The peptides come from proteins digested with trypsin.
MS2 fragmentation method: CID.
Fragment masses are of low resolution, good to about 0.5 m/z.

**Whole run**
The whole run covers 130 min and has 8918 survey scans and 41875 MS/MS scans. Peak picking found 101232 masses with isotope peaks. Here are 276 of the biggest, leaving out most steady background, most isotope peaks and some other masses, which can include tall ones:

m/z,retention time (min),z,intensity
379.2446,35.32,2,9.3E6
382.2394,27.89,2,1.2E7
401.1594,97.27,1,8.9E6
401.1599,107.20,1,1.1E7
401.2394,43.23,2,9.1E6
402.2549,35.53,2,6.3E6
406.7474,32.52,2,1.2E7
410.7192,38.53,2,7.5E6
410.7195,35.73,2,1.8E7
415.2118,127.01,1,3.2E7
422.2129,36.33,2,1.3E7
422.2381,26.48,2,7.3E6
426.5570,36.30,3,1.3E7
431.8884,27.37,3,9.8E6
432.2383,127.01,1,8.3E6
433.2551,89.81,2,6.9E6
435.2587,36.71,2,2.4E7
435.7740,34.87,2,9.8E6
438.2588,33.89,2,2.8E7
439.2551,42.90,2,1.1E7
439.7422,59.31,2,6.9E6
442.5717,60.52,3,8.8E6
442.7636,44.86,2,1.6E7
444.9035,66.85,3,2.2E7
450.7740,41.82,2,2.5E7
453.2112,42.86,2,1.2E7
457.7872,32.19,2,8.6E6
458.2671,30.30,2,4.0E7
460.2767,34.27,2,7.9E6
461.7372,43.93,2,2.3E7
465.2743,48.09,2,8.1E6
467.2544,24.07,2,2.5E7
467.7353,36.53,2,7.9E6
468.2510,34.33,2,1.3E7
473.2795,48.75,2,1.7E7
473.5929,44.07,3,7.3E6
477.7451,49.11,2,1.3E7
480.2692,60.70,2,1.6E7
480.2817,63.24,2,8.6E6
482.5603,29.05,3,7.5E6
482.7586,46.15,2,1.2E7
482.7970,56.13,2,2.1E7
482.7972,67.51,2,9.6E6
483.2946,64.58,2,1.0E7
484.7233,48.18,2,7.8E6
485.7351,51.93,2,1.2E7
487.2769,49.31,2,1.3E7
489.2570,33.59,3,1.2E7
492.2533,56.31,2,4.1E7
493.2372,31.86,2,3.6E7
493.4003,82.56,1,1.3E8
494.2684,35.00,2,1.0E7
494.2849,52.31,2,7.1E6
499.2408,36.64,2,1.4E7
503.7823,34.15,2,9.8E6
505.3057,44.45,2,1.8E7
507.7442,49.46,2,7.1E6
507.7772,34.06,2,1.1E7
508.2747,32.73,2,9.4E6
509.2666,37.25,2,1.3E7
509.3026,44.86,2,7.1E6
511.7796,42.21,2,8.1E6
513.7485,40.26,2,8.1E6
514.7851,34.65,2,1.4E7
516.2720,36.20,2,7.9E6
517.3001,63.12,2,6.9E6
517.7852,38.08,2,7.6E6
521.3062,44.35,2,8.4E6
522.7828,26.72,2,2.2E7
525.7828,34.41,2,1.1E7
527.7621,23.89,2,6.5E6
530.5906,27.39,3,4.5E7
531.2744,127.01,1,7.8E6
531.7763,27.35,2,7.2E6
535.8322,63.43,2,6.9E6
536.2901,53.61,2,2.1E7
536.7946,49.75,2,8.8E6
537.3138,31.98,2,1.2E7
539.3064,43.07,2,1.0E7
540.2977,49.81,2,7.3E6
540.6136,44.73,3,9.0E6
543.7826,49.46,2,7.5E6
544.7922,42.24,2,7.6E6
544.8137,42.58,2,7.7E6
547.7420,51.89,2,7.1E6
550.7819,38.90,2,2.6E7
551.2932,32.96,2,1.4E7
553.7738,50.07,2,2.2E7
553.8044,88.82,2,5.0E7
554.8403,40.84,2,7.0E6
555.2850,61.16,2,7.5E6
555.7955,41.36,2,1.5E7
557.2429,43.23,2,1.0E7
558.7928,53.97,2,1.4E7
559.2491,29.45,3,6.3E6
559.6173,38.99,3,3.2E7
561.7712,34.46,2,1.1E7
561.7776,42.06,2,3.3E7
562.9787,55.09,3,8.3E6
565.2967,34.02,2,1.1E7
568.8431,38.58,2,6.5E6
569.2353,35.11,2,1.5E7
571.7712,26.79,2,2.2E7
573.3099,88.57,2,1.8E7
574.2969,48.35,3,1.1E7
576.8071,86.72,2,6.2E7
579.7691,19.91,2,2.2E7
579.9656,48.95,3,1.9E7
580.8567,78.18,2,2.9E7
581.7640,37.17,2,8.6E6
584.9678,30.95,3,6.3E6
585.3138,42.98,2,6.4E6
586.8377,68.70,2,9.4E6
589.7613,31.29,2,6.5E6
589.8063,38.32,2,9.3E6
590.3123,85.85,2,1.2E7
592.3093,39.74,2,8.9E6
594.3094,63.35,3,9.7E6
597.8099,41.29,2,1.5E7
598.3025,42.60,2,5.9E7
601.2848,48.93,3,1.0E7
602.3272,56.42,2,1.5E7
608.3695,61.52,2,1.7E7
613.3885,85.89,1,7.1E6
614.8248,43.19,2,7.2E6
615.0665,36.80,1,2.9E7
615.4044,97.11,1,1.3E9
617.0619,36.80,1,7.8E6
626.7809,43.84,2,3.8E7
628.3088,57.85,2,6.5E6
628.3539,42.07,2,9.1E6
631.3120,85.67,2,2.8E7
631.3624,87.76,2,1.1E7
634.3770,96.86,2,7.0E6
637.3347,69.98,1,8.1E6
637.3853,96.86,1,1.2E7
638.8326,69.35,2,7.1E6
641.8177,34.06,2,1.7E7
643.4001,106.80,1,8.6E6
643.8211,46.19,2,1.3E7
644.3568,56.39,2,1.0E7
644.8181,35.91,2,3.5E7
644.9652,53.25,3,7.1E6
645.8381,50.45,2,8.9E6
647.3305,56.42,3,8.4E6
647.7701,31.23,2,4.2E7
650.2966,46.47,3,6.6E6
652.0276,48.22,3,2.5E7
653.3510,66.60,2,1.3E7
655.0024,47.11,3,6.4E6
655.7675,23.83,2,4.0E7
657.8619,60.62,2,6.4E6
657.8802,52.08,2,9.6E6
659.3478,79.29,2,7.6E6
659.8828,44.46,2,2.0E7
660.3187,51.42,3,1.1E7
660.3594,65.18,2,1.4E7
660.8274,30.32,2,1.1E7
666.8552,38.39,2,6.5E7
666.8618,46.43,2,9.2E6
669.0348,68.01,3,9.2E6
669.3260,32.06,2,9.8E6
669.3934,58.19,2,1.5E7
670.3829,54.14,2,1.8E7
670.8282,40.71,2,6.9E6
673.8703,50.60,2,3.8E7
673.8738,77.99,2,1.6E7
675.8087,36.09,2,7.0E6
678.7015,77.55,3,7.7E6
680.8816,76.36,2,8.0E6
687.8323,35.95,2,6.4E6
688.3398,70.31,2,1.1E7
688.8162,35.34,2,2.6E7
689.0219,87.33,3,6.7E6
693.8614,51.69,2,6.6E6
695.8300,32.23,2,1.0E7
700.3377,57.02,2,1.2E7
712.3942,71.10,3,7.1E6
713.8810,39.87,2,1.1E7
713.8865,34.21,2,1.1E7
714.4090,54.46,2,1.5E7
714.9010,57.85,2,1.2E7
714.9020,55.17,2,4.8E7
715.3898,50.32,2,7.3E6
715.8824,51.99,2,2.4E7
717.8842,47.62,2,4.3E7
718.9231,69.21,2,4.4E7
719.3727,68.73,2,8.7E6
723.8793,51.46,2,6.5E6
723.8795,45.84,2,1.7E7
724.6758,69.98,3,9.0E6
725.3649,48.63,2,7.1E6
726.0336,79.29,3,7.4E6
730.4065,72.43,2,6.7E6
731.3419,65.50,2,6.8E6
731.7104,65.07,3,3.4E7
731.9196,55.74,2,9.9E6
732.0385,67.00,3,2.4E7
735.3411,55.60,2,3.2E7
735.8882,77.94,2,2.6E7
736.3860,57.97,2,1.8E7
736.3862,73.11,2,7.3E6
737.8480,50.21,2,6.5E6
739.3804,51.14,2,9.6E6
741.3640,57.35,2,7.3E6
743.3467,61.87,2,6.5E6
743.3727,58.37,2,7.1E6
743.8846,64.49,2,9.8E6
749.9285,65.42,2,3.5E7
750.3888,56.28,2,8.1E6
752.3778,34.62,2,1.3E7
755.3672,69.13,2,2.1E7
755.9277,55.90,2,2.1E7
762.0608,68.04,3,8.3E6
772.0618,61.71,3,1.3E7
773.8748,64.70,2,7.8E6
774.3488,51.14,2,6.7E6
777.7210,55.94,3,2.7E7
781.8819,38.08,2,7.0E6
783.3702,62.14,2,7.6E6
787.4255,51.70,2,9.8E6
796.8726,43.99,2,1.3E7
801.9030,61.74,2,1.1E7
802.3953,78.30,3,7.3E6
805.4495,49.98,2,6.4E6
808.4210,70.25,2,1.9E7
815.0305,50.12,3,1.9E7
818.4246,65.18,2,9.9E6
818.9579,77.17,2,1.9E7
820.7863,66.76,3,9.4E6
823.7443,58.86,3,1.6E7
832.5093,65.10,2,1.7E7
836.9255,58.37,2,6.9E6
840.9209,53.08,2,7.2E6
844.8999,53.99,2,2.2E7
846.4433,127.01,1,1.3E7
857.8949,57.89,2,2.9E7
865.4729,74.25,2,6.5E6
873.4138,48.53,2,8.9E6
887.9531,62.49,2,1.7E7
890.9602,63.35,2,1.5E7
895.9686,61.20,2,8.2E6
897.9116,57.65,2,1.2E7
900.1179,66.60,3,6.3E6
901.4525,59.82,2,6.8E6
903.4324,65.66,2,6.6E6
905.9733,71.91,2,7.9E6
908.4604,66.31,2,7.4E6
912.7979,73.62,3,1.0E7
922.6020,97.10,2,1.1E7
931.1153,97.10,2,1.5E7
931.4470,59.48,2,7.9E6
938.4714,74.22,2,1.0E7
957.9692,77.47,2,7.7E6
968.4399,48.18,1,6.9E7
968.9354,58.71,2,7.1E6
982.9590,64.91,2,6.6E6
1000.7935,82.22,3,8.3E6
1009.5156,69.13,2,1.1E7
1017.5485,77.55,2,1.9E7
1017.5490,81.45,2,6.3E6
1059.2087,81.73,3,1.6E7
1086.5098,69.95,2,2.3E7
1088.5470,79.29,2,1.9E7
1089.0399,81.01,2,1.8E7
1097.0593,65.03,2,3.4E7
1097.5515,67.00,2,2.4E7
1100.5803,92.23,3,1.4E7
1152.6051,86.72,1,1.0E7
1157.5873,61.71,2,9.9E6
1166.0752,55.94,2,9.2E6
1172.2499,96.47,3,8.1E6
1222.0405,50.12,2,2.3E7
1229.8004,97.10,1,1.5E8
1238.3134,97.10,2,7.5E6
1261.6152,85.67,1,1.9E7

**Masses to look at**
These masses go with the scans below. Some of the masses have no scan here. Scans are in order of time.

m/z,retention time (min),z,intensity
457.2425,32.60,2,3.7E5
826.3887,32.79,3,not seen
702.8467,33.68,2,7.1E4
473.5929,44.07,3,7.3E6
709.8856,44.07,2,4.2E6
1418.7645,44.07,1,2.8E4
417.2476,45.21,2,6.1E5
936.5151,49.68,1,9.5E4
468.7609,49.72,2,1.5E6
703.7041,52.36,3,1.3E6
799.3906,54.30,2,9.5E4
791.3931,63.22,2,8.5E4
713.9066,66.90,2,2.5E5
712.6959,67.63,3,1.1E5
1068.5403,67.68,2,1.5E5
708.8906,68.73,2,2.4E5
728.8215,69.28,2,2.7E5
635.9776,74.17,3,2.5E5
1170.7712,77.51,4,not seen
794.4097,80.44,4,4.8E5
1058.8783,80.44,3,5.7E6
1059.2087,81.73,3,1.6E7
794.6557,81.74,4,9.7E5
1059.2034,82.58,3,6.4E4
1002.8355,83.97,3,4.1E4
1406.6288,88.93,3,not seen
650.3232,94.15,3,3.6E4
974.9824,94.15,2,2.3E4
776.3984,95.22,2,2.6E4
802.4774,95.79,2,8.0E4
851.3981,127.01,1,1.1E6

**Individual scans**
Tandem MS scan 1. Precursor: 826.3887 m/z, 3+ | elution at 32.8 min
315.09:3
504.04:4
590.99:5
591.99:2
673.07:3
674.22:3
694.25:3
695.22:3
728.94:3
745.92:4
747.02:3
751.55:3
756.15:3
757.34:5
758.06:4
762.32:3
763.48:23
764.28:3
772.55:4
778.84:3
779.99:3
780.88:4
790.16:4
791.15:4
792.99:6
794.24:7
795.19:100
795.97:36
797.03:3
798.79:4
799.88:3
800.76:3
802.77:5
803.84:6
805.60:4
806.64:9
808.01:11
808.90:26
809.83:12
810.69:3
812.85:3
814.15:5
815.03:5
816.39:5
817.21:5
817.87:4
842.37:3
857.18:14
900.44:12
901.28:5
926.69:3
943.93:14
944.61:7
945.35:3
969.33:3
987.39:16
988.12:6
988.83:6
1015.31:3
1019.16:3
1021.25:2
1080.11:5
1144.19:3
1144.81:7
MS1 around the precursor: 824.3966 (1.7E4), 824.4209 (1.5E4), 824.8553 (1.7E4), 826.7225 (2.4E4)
What it could be:
#1 [Acetyl]-M[Oxidation]EGQSSSAPSTTTASSSKPPEVPR 90%
Marked peaks: {"b4": 504.04, "y6": 694.25, "y23³⁺": 763.48, "y17²⁺": 857.18, "y18²⁺": 900.44, "y19²⁺": 943.93, "y20²⁺": 987.39, "y22²⁺": 1080.11}

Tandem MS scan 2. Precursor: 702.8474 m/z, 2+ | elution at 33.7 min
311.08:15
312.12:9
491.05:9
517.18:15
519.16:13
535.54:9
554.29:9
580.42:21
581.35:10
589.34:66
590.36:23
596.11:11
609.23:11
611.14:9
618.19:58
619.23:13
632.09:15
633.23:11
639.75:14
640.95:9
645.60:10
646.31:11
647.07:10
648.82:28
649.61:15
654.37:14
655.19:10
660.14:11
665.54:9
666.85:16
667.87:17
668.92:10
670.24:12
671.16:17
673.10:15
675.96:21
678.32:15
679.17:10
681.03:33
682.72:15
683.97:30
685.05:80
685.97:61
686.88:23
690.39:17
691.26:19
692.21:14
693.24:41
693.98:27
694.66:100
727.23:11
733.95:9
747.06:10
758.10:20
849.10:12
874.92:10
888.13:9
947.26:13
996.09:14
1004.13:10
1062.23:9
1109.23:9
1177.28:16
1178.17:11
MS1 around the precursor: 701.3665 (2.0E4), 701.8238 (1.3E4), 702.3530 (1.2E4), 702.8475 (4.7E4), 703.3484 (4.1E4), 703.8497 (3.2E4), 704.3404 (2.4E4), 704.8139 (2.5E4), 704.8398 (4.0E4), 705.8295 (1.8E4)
What it could be:
#1 NLDDSIDDEKLK 75%
Marked peaks: {"a5 or y4": 517.18, "y10²⁺": 589.34, "precursor-H2O²⁺": 693.98, "precursor-NH3²⁺": 694.66}

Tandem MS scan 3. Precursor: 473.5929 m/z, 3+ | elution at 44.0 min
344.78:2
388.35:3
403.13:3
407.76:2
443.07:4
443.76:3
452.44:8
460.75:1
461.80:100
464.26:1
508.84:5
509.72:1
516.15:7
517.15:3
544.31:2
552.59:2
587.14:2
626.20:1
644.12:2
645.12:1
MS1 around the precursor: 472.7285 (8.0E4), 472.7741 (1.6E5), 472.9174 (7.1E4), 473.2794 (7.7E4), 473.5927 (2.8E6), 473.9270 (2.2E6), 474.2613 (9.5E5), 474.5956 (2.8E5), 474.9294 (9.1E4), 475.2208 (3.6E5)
What it could be:
#1 KWDTISTAIANAK 99%
Marked peaks: {"y8²⁺": 388.35, "y4": 403.13, "b8²⁺": 452.44, "b9²⁺": 508.84, "y5": 516.15, "y11²⁺": 552.59, "b5": 644.12, "b5 isotope": 645.12}

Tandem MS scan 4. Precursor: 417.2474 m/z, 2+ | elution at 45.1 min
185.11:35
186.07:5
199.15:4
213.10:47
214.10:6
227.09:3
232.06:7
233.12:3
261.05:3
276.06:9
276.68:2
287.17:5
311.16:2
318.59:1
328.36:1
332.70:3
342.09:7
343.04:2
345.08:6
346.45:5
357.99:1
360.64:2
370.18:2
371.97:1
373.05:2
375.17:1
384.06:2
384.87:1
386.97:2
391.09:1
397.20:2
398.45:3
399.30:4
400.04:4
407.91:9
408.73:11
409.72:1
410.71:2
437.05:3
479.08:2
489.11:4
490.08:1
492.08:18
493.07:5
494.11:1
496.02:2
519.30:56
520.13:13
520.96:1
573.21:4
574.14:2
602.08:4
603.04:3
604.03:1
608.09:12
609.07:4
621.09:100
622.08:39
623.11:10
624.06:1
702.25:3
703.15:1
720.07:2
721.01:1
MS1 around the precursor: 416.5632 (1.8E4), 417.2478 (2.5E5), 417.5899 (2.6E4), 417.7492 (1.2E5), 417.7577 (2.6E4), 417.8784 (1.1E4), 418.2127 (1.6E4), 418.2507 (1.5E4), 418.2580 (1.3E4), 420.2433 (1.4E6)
What it could be:
#1 LVEFLGR 75%
Marked peaks: {"a2": 185.11, "b2": 213.10, "y2": 232.06, "b3": 342.09, "y3": 345.08, "precursor-H2O²⁺": 407.91, "b4": 489.11, "b4 isotope": 490.08, "y4": 492.08, "y4 isotope": 493.07, "y5": 621.09, "y5 isotope": 622.08, "y6-H2O": 702.25, "y6-H2O isotope": 703.15}

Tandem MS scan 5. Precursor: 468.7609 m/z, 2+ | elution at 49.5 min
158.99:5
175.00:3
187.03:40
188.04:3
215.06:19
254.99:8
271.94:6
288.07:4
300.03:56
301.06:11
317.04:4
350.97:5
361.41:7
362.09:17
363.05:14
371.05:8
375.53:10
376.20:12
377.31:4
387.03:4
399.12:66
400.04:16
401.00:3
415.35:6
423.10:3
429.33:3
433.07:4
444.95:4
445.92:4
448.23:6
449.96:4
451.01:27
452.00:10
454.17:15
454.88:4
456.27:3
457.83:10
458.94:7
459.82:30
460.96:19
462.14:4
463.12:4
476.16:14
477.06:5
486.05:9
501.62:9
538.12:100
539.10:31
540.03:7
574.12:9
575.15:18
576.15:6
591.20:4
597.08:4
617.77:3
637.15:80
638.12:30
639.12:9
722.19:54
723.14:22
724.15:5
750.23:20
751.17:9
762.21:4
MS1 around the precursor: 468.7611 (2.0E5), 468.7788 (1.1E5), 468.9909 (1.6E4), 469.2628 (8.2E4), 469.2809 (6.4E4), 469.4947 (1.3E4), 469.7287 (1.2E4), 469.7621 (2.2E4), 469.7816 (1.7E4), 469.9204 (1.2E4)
What it could be:
#1 DALVSYLR 85%
Marked peaks: {"a2": 158.99, "y1": 175.00, "b2": 187.03, "a3": 271.94, "y2": 288.07, "b3": 300.03, "y6²⁺": 375.53, "b4": 399.12, "b4 isotope": 400.04, "y3-H2O": 433.07, "y3": 451.01, "y3 isotope": 452.00, "precursor-H2O²⁺": 459.82, "b5": 486.05, "y4": 538.12, "y4 isotope": 539.10, "y5": 637.15, "y5 isotope": 638.12, "y6": 750.23, "y6 isotope": 751.17, "b7": 762.21}

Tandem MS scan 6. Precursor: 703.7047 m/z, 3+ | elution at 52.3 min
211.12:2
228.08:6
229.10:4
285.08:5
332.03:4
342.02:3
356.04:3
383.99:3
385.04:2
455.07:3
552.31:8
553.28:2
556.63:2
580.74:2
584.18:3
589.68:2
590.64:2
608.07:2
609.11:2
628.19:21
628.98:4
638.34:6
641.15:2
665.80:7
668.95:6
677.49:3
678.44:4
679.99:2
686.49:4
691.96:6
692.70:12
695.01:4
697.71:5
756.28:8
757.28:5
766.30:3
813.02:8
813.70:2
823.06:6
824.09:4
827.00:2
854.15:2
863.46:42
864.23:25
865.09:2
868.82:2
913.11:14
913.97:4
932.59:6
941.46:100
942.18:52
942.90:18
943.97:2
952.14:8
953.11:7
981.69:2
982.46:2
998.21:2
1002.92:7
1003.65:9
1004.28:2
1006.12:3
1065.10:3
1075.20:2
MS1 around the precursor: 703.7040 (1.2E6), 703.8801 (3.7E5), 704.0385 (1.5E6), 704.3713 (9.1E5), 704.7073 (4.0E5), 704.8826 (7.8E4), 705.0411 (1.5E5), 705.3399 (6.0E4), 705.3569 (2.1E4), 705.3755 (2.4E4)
What it could be:
#1 NLGVTLVHGDLYDHESLVK 99%
Marked peaks: {"b2": 228.08, "b3": 285.08, "y9²⁺": 552.31, "y17³⁺": 628.19, "y11²⁺": 638.34, "y13²⁺": 756.28, "y14²⁺": 813.02, "y15²⁺": 863.46, "y16²⁺": 913.11, "y17²⁺": 941.46}

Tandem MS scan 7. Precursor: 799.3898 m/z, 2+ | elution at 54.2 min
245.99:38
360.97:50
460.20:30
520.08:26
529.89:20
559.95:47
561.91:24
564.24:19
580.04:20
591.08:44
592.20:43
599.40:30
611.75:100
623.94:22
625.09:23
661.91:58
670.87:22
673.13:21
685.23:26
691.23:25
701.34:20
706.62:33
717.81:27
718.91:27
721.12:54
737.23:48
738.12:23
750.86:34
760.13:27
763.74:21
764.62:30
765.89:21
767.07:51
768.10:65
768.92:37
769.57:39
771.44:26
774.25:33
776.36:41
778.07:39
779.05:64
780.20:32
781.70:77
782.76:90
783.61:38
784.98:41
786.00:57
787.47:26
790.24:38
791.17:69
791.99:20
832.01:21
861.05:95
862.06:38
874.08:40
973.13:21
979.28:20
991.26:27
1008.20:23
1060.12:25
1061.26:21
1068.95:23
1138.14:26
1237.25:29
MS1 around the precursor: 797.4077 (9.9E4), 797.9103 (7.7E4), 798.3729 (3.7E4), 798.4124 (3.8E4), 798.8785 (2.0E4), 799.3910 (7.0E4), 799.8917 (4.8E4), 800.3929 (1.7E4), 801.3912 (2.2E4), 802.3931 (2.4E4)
What it could be:
#1 IYAEM[Oxidation]IGNVMVDAR 90%
Marked peaks: {"y2": 245.99, "y3": 360.97, "y4": 460.20, "y5": 591.08, "y6-NH3": 673.13, "b6": 737.23, "b6 isotope": 738.12, "precursor-H2O²⁺": 790.24, "y8": 861.05, "y8 isotope": 862.06, "a9": 979.28}

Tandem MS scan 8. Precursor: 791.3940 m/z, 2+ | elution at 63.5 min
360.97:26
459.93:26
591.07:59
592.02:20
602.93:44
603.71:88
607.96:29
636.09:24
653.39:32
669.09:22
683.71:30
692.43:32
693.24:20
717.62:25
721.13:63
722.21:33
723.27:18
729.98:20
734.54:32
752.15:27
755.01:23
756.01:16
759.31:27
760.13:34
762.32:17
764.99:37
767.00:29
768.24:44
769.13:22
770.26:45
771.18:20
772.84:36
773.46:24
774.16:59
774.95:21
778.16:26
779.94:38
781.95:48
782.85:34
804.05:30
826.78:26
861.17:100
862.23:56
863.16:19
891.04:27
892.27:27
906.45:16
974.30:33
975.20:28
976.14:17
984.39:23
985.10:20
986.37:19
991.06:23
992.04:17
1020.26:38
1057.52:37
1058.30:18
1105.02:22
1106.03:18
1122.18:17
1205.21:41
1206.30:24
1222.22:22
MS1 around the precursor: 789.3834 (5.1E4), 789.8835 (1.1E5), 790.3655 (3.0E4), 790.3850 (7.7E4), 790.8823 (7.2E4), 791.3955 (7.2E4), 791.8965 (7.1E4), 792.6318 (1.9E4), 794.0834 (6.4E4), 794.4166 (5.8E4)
Against scan 7, the neutral mass is about 15.99 Da lighter. Shared peaks include scan 7's y3, y4, y5 and y8. Shifted by that mass: scan 7's b6 to 721.13.
What it could be:
#1 IYAEMIGNVMVDAR 99%
Marked peaks: {"y3": 360.97, "y4": 459.93, "y5": 591.07, "y5 isotope": 592.02, "b5": 607.96, "y12²⁺": 653.39, "b6": 721.13, "b6 isotope": 722.21, "b7-H2O": 760.13, "b7": 778.16, "precursor-H2O²⁺": 781.95, "y8": 861.17, "y8 isotope": 862.23, "y9": 974.30}

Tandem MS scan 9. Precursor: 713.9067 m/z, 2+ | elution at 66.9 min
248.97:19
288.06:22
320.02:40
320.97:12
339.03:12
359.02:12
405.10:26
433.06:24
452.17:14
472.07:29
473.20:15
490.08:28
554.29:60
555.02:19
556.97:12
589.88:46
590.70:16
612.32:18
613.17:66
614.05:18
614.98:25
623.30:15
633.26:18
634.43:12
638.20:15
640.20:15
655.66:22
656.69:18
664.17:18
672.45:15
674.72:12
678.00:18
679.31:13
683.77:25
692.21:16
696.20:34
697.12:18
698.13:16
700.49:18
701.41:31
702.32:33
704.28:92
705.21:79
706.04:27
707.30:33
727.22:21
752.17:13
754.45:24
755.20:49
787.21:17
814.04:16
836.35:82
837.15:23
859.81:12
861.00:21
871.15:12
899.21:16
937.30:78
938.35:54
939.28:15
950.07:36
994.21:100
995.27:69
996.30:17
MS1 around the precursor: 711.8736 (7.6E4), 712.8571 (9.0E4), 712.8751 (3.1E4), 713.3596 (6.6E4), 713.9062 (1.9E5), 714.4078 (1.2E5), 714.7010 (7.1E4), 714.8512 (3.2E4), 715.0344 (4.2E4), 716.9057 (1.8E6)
What it could be:
#1 TFAIGPLNPVEIR 99%
Marked peaks: {"b2": 248.97, "y2": 288.06, "b3": 320.02, "a4": 405.10, "b4": 433.06, "b5-H2O": 472.07, "b5": 490.08, "y10²⁺": 554.29, "y11²⁺": 589.88, "y5": 613.17, "y5 isotope": 614.05, "y6": 727.22, "y8": 937.30, "y8 isotope": 938.35, "y9": 994.21, "y9 isotope": 995.27}

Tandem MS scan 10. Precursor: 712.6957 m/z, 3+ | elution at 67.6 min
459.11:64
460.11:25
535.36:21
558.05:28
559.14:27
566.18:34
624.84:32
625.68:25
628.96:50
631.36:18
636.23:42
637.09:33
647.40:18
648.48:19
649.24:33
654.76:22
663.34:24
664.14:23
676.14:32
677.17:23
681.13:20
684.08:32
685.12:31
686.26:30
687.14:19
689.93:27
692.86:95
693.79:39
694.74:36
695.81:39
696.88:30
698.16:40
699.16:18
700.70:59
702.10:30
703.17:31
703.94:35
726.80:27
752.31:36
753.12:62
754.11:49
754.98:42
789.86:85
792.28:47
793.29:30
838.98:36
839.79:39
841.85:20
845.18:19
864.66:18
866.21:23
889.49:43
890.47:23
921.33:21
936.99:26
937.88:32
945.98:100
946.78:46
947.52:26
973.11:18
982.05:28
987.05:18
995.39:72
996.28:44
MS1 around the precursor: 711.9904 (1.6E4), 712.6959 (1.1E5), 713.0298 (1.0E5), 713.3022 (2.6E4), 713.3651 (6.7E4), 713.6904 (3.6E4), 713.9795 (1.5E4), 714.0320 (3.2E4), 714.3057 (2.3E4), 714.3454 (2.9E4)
What it could be:
#1 SSAPVELTEAETEYAVNVVK 90%
Marked peaks: {"y4": 459.11, "y4 isotope": 460.11, "y5 or b11²⁺": 558.05, "y12²⁺": 676.14, "b7": 684.08, "y13²⁺": 726.80, "b15²⁺": 789.86, "y7": 792.28, "y7 isotope": 793.29, "y8": 921.33, "b18-H2O²⁺ or y17-H2O²⁺": 936.99, "y17²⁺ or b18²⁺": 945.98, "b19²⁺": 995.39}

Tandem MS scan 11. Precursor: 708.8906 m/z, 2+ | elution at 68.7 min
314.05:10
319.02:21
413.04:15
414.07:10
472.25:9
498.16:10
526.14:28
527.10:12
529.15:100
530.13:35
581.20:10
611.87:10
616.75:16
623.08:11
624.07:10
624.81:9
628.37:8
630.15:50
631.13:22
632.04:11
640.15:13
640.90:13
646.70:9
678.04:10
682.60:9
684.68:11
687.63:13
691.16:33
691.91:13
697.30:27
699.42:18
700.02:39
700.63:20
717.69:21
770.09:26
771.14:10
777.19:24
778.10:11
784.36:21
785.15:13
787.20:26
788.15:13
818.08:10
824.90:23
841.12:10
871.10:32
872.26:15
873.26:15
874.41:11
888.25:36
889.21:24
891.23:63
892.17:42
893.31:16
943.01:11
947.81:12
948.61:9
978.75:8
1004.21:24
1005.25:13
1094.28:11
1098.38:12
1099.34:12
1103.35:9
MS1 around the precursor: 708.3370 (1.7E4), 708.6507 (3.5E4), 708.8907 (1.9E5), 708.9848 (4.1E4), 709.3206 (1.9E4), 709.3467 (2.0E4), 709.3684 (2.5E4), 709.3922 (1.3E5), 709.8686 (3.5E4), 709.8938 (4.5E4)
What it could be:
#1 ALEVLNFTPLN[Deamidated]GK 90%
Marked peaks: {"b3": 314.05, "y3": 319.02, "b4": 413.04, "a5": 498.16, "b5": 526.14, "b5 isotope": 527.10, "y5": 529.15, "y5 isotope": 530.13, "y11²⁺": 616.75, "y6": 630.15, "y6 isotope": 631.13, "b6": 640.15, "precursor-H2O²⁺": 700.02, "y7": 777.19, "y7 isotope": 778.10, "b7": 787.20, "b7 isotope": 788.15, "b8": 888.25, "b8 isotope": 889.21, "y8": 891.23, "y8 isotope": 892.17, "y9": 1004.21, "y9 isotope": 1005.25, "b10": 1098.38, "y10": 1103.35}

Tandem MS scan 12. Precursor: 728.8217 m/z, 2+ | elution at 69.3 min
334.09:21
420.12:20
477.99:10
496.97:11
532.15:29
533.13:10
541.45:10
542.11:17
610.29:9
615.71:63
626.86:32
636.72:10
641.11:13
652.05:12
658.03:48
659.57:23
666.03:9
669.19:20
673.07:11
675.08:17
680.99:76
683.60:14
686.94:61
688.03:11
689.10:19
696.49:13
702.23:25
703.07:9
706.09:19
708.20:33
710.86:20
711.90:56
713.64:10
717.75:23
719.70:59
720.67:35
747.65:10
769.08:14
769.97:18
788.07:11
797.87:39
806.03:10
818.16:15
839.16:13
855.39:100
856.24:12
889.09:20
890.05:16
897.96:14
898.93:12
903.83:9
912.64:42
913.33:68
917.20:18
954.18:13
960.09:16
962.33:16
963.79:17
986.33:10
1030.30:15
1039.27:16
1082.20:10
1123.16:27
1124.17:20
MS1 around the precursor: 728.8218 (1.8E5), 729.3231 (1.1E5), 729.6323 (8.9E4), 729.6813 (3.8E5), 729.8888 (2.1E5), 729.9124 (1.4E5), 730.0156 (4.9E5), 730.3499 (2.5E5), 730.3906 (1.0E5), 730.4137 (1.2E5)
What it could be:
#1 FWYATDYGMFR 40%
Marked peaks: {"b2": 334.09, "b3": 496.97, "b5": 669.19, "y5": 673.07, "precursor-H2O²⁺": 719.70, "y6": 788.07, "y7": 889.09, "y8": 960.09, "b8-H2O": 986.33, "y9": 1123.16, "y9 isotope": 1124.17}

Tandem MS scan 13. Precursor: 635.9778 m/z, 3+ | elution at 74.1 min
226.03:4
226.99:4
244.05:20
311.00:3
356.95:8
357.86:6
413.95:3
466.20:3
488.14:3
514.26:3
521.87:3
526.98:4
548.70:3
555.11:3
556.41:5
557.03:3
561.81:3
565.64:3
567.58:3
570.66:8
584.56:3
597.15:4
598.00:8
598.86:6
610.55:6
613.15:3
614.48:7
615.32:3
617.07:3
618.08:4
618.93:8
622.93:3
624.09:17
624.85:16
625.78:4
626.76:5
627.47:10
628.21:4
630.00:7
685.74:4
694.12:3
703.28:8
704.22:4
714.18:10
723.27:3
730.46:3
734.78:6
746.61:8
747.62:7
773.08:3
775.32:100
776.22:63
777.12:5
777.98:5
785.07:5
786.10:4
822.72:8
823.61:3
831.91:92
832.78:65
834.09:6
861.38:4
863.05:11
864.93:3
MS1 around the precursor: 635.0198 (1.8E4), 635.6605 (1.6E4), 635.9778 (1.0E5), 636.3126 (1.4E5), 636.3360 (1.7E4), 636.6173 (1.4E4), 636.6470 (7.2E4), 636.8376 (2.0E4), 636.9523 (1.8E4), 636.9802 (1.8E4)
What it could be:
#1 DQIGSFYYFPSLGFHK 90%
Marked peaks: {"b2": 244.05, "b3": 356.95, "y11²⁺": 703.28, "y13²⁺": 775.32, "y14²⁺": 831.91}

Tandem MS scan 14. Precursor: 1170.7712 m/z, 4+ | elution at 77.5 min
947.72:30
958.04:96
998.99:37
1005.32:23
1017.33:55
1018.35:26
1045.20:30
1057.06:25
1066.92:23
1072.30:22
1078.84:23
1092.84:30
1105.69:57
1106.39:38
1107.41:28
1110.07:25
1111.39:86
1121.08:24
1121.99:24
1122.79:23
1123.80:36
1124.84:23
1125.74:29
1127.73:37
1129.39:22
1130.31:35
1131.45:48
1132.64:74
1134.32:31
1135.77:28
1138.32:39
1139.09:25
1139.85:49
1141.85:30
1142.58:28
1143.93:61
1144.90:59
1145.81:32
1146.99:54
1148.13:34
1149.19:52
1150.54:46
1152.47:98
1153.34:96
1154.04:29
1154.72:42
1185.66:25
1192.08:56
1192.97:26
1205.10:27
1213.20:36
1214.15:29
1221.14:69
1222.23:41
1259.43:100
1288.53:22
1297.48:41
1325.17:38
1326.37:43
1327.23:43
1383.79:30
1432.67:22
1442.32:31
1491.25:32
What it could be: no confident match

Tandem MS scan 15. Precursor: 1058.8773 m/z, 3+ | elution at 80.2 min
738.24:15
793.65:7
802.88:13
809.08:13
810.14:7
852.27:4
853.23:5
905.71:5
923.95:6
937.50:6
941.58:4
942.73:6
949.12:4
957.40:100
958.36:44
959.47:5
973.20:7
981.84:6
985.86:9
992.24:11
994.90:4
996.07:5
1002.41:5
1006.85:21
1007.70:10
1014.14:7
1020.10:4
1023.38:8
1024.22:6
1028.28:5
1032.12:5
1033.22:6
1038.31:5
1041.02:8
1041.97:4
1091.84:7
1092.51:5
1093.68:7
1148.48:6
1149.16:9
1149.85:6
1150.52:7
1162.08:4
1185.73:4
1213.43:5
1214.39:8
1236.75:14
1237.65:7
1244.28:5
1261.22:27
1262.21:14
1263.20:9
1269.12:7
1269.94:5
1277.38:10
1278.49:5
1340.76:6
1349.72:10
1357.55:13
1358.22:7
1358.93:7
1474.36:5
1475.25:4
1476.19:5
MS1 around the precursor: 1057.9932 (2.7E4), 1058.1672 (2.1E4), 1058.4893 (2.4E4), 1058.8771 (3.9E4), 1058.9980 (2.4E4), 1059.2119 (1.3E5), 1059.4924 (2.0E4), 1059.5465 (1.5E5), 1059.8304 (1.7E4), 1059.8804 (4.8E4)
What it could be:
#1 YAIIC[Carbamidomethyl]QENGLVPIVEPEILVDGPHDIDR 99%
Marked peaks: {"y13²⁺": 738.24, "y14²⁺": 802.88, "y7": 809.08, "y7 isotope": 810.14, "y17²⁺": 957.40, "b8": 992.24, "y18²⁺": 1006.85, "y9": 1023.38, "y9 isotope": 1024.22, "y20²⁺": 1091.84, "y21²⁺": 1149.16, "y22²⁺": 1213.43, "y23²⁺": 1277.38, "y24²⁺": 1357.55}

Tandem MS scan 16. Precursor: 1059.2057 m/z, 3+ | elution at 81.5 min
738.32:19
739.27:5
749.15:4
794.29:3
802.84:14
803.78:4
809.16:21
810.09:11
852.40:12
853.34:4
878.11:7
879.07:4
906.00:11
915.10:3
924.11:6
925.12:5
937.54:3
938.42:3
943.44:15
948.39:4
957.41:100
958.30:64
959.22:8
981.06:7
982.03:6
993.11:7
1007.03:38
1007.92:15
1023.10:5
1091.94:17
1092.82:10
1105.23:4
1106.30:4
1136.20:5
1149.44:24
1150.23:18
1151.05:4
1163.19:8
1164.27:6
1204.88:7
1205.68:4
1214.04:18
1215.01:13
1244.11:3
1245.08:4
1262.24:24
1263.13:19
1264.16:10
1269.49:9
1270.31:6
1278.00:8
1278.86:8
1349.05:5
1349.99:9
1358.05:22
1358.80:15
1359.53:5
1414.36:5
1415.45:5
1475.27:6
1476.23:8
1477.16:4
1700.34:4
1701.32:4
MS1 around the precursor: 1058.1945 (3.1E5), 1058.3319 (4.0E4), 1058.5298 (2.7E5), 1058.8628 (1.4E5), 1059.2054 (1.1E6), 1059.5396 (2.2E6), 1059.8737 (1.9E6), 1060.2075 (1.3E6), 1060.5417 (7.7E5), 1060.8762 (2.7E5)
Compared with scan 15, the neutral mass is about 0.99 Da heavier. Shared peaks include scan 15's y7, y13²⁺, y14²⁺, y17²⁺, y18²⁺, y20²⁺, y21²⁺ and y24²⁺.
What it could be:
#1 YAIIC[Carbamidomethyl]QEN[Deamidated]GLVPIVEPEILVDGPHDIDR 98%
Marked peaks: {"y13²⁺": 738.32, "y14²⁺": 802.84, "y7": 809.16, "y7 isotope": 810.09, "y15²⁺": 852.40, "y24³⁺": 906.00, "y17²⁺": 957.41, "y18²⁺": 1007.03, "y20²⁺": 1091.94, "y21²⁺": 1149.44, "y22²⁺": 1214.04, "y23-H2O²⁺ or y23-NH3²⁺": 1269.49, "y24²⁺": 1358.05, "b12": 1359.53}

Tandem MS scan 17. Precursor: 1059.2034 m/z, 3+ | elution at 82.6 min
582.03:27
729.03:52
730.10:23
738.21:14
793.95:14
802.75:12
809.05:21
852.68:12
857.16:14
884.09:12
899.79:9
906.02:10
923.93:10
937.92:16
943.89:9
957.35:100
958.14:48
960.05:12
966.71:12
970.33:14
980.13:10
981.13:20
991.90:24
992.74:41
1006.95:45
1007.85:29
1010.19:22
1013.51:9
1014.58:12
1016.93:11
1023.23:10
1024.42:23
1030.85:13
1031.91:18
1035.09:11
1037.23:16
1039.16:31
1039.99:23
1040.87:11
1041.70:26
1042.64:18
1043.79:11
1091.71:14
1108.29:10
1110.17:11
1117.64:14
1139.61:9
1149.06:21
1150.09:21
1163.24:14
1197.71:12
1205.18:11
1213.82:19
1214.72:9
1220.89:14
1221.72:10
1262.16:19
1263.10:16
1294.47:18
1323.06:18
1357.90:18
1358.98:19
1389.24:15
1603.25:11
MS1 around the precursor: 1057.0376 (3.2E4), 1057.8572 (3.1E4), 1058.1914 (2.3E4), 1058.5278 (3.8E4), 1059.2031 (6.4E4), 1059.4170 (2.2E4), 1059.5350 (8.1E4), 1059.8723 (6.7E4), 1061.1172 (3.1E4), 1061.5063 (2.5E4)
The same precursor as scan 16. Recurring here: scan 16's y14²⁺, y17²⁺, y18²⁺ and y24³⁺.
What it could be:
#1 YAIIC[Carbamidomethyl]QEN[Deamidated]GLVPIVEPEILVDGPHDIDR 65%
#2 YAIIC[Carbamidomethyl]Q[Deamidated]ENGLVPIVEPEILVDGPHDIDR 25%
Marked peaks under the best match: {"y14²⁺": 802.75, "y15²⁺ or y23³⁺": 852.68, "y24³⁺": 906.02, "y17²⁺": 957.35, "y18²⁺": 1006.95}

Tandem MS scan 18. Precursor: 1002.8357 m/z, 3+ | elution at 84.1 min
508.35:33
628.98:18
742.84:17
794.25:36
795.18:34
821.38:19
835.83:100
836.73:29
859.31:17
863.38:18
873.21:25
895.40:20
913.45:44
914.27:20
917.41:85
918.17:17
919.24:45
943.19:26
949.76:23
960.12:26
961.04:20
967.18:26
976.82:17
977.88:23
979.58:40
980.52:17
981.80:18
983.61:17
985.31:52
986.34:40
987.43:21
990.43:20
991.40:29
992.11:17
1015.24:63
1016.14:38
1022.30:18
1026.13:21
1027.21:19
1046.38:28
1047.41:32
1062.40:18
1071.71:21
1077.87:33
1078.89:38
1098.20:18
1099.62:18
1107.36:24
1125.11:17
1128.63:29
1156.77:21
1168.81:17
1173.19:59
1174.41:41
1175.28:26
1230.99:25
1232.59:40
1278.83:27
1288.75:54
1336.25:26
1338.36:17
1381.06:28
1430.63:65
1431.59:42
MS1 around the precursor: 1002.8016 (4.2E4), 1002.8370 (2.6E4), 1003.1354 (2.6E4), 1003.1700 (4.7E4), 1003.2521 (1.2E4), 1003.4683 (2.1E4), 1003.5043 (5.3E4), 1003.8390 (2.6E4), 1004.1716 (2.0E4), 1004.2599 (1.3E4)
What it could be:
#1 AMVLQGAEILFYPTAIGSEPQDQGLDSR 90%
Marked peaks: {"y9²⁺": 508.35, "y16²⁺": 835.83, "b9-H2O": 895.40, "b9": 913.45, "b9 isotope": 914.27, "y17²⁺": 917.41, "y18²⁺": 991.40, "y9": 1015.24, "y9 isotope": 1016.14, "y19²⁺": 1047.41, "y21²⁺": 1168.81, "b23²⁺": 1230.99, "y23²⁺": 1232.59, "y12": 1288.75}

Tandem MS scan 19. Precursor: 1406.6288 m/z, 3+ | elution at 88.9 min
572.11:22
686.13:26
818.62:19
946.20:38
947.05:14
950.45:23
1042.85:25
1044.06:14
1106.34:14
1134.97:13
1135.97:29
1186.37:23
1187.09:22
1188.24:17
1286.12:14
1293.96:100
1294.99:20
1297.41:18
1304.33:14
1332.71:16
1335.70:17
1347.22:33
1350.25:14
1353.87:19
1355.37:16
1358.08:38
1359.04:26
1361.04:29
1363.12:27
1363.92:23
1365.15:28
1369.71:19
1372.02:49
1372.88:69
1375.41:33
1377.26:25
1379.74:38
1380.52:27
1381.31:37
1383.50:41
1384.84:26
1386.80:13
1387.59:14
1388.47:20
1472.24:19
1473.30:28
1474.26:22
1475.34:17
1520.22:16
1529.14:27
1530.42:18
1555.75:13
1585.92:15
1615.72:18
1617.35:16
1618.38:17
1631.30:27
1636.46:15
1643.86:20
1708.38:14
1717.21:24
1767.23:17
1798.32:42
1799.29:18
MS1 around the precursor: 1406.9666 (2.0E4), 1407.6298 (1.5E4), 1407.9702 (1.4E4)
What it could be:
#1 YGQSSVYFDLNDLENTTGQWDFYGNDGPSPYNPLQSK via the M+1 peak 90%
Marked peaks: {"y5": 572.11, "y6": 686.13, "y15²⁺": 818.62, "y8": 946.20, "y8 isotope": 947.05, "y18²⁺": 1042.85, "y23²⁺": 1293.96, "y24²⁺": 1358.08, "b23²⁺": 1372.88, "y26²⁺": 1472.24, "y14": 1473.30, "y14 isotope": 1474.26, "y27²⁺": 1529.14, "y28²⁺": 1585.92, "y15-H2O": 1618.38, "b14": 1631.30, "y15": 1636.46, "y31²⁺": 1798.32}

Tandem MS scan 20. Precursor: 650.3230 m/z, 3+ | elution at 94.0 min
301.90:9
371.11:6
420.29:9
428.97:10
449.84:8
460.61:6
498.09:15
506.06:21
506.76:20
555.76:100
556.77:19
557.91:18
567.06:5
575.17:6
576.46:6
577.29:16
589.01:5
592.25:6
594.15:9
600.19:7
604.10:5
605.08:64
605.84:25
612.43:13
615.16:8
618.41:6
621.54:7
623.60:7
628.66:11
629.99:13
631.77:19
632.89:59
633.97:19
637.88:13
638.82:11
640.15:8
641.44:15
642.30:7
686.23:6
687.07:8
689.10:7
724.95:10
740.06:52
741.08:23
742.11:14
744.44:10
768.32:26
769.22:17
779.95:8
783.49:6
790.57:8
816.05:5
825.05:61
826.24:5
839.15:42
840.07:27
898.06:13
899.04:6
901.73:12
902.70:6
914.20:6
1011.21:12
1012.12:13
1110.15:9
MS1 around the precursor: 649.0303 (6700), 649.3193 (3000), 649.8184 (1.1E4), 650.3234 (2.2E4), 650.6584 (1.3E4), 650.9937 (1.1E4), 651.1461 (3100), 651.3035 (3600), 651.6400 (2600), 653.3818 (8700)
What it could be:
#1 DPESQVLELVVYDWEK 99%
Marked peaks: {"b4": 428.97, "b8²⁺": 449.84, "b9²⁺": 506.06, "b10²⁺": 555.76, "y4": 577.29, "b11²⁺": 605.08, "b12²⁺": 687.07, "y5": 740.06, "y5 isotope": 741.08, "b13²⁺": 744.44, "y6": 839.15, "y6 isotope": 840.07, "b8": 898.06, "b8 isotope": 899.04, "b15²⁺": 901.73, "b9": 1011.21, "b10": 1110.15}

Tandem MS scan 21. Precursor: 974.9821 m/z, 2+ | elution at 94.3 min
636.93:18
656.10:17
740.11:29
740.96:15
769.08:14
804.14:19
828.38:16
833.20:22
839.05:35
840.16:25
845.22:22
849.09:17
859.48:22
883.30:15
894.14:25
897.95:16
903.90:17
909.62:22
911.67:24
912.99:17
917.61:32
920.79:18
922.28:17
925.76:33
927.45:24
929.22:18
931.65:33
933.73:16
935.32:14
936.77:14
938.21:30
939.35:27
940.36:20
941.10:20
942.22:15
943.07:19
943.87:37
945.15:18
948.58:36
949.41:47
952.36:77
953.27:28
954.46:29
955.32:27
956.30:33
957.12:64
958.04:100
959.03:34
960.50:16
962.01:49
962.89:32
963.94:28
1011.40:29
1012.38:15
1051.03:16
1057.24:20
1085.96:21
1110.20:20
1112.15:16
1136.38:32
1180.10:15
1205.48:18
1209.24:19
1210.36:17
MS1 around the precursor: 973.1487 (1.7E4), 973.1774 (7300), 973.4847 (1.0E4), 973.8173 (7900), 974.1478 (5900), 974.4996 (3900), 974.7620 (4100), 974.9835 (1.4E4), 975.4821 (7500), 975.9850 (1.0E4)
The same neutral mass as scan 20, in a different charge state and at about the same time. The peaks in common include that scan's b9, y5 and y6.
What it could be:
#1 DPESQVLELVVYDWEK 90%
Marked peaks: {"b6": 656.10, "y5": 740.11, "y5 isotope": 740.96, "b7": 769.08, "y6": 839.05, "y15²⁺": 917.61, "y7": 938.21, "b9": 1011.40, "b9 isotope": 1012.38}

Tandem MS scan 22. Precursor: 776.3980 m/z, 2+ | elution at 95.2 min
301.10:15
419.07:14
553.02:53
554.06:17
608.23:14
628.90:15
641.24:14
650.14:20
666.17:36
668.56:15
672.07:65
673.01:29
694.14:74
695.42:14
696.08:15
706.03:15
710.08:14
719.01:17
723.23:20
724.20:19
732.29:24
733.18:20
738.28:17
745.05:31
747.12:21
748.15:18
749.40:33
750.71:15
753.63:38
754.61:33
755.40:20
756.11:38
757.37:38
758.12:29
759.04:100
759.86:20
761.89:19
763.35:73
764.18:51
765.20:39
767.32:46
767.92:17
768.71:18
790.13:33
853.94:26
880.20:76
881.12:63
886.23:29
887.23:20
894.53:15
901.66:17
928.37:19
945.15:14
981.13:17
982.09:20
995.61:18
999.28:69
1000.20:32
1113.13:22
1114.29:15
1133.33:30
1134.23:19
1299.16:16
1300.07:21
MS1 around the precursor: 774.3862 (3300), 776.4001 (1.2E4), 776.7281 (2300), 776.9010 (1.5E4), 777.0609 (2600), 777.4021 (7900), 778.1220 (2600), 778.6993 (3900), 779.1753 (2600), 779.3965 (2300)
What it could be:
#1 GM[Oxidation]LTGPVTILNWSF 60%
Marked peaks: {"b4": 419.07, "y4": 553.02, "y4 isotope": 554.06, "y5": 666.17, "b7": 672.07, "b7 isotope": 673.01, "precursor-H2O²⁺": 767.32, "y7": 880.20, "b9": 886.23, "b9 isotope": 887.23, "b10": 999.28, "b10 isotope": 1000.20, "y10": 1133.33, "y10 isotope": 1134.23}

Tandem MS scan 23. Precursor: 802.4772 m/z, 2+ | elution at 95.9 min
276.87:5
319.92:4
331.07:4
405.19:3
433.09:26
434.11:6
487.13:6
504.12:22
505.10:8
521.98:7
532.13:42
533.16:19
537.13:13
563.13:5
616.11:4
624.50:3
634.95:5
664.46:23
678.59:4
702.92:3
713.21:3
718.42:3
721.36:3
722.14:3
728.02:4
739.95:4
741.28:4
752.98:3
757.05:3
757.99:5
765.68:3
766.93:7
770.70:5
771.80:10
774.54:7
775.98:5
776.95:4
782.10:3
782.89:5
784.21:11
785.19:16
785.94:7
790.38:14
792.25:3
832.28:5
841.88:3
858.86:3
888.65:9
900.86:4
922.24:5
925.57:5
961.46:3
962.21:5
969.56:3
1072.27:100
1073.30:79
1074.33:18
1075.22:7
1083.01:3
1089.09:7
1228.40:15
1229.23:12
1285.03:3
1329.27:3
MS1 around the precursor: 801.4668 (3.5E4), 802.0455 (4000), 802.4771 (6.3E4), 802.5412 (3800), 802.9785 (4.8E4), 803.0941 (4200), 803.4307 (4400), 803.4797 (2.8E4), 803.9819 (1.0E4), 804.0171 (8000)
What it could be:
#1 YLVGVPQVLLDFIK 95%
Marked peaks: {"b2": 276.87, "b4": 433.09, "b4 isotope": 434.11, "a5 or y4-H2O": 504.12, "y4": 521.98, "b5": 532.13, "b5 isotope": 533.16, "y9²⁺": 537.13, "y12²⁺": 664.46, "b9": 969.56, "y9": 1072.27, "y9 isotope": 1073.30, "y11": 1228.40, "y11 isotope": 1229.23}

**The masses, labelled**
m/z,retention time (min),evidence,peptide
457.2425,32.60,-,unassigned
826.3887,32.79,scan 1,[Acetyl]-M[Oxidation]EGQSSSAPSTTTASSSKPPEVPR
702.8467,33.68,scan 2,NLDDSIDDEKLK (uncertain)
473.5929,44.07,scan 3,KWDTISTAIANAK
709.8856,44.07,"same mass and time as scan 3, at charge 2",KWDTISTAIANAK
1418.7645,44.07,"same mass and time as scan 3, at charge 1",KWDTISTAIANAK
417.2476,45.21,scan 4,LVEFLGR (uncertain)
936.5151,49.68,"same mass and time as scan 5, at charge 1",DALVSYLR
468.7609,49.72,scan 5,DALVSYLR
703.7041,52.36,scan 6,NLGVTLVHGDLYDHESLVK
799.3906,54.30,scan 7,IYAEM[Oxidation]IGNVMVDAR
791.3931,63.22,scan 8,IYAEMIGNVMVDAR
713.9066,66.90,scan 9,TFAIGPLNPVEIR
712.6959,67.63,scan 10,SSAPVELTEAETEYAVNVVK
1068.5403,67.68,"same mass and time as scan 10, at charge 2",SSAPVELTEAETEYAVNVVK
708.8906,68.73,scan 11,ALEVLNFTPLN[Deamidated]GK
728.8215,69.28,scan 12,FWYATDYGMFR (only a guess)
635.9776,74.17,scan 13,DQIGSFYYFPSLGFHK
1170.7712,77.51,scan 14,unassigned
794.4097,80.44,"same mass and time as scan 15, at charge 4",YAIIC[Carbamidomethyl]QENGLVPIVEPEILVDGPHDIDR
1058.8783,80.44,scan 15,YAIIC[Carbamidomethyl]QENGLVPIVEPEILVDGPHDIDR
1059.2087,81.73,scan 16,YAIIC[Carbamidomethyl]QEN[Deamidated]GLVPIVEPEILVDGPHDIDR
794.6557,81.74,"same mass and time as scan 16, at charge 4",YAIIC[Carbamidomethyl]QEN[Deamidated]GLVPIVEPEILVDGPHDIDR
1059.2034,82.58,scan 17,YAIIC[Carbamidomethyl]QEN[Deamidated]GLVPIVEPEILVDGPHDIDR (site uncertain)
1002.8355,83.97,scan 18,AMVLQGAEILFYPTAIGSEPQDQGLDSR
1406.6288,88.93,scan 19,YGQSSVYFDLNDLENTTGQWDFYGNDGPSPYNPLQSK via the M+1 peak
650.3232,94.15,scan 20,DPESQVLELVVYDWEK
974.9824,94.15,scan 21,DPESQVLELVVYDWEK
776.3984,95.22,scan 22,GM[Oxidation]LTGPVTILNWSF (uncertain)
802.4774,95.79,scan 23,YLVGVPQVLLDFIK
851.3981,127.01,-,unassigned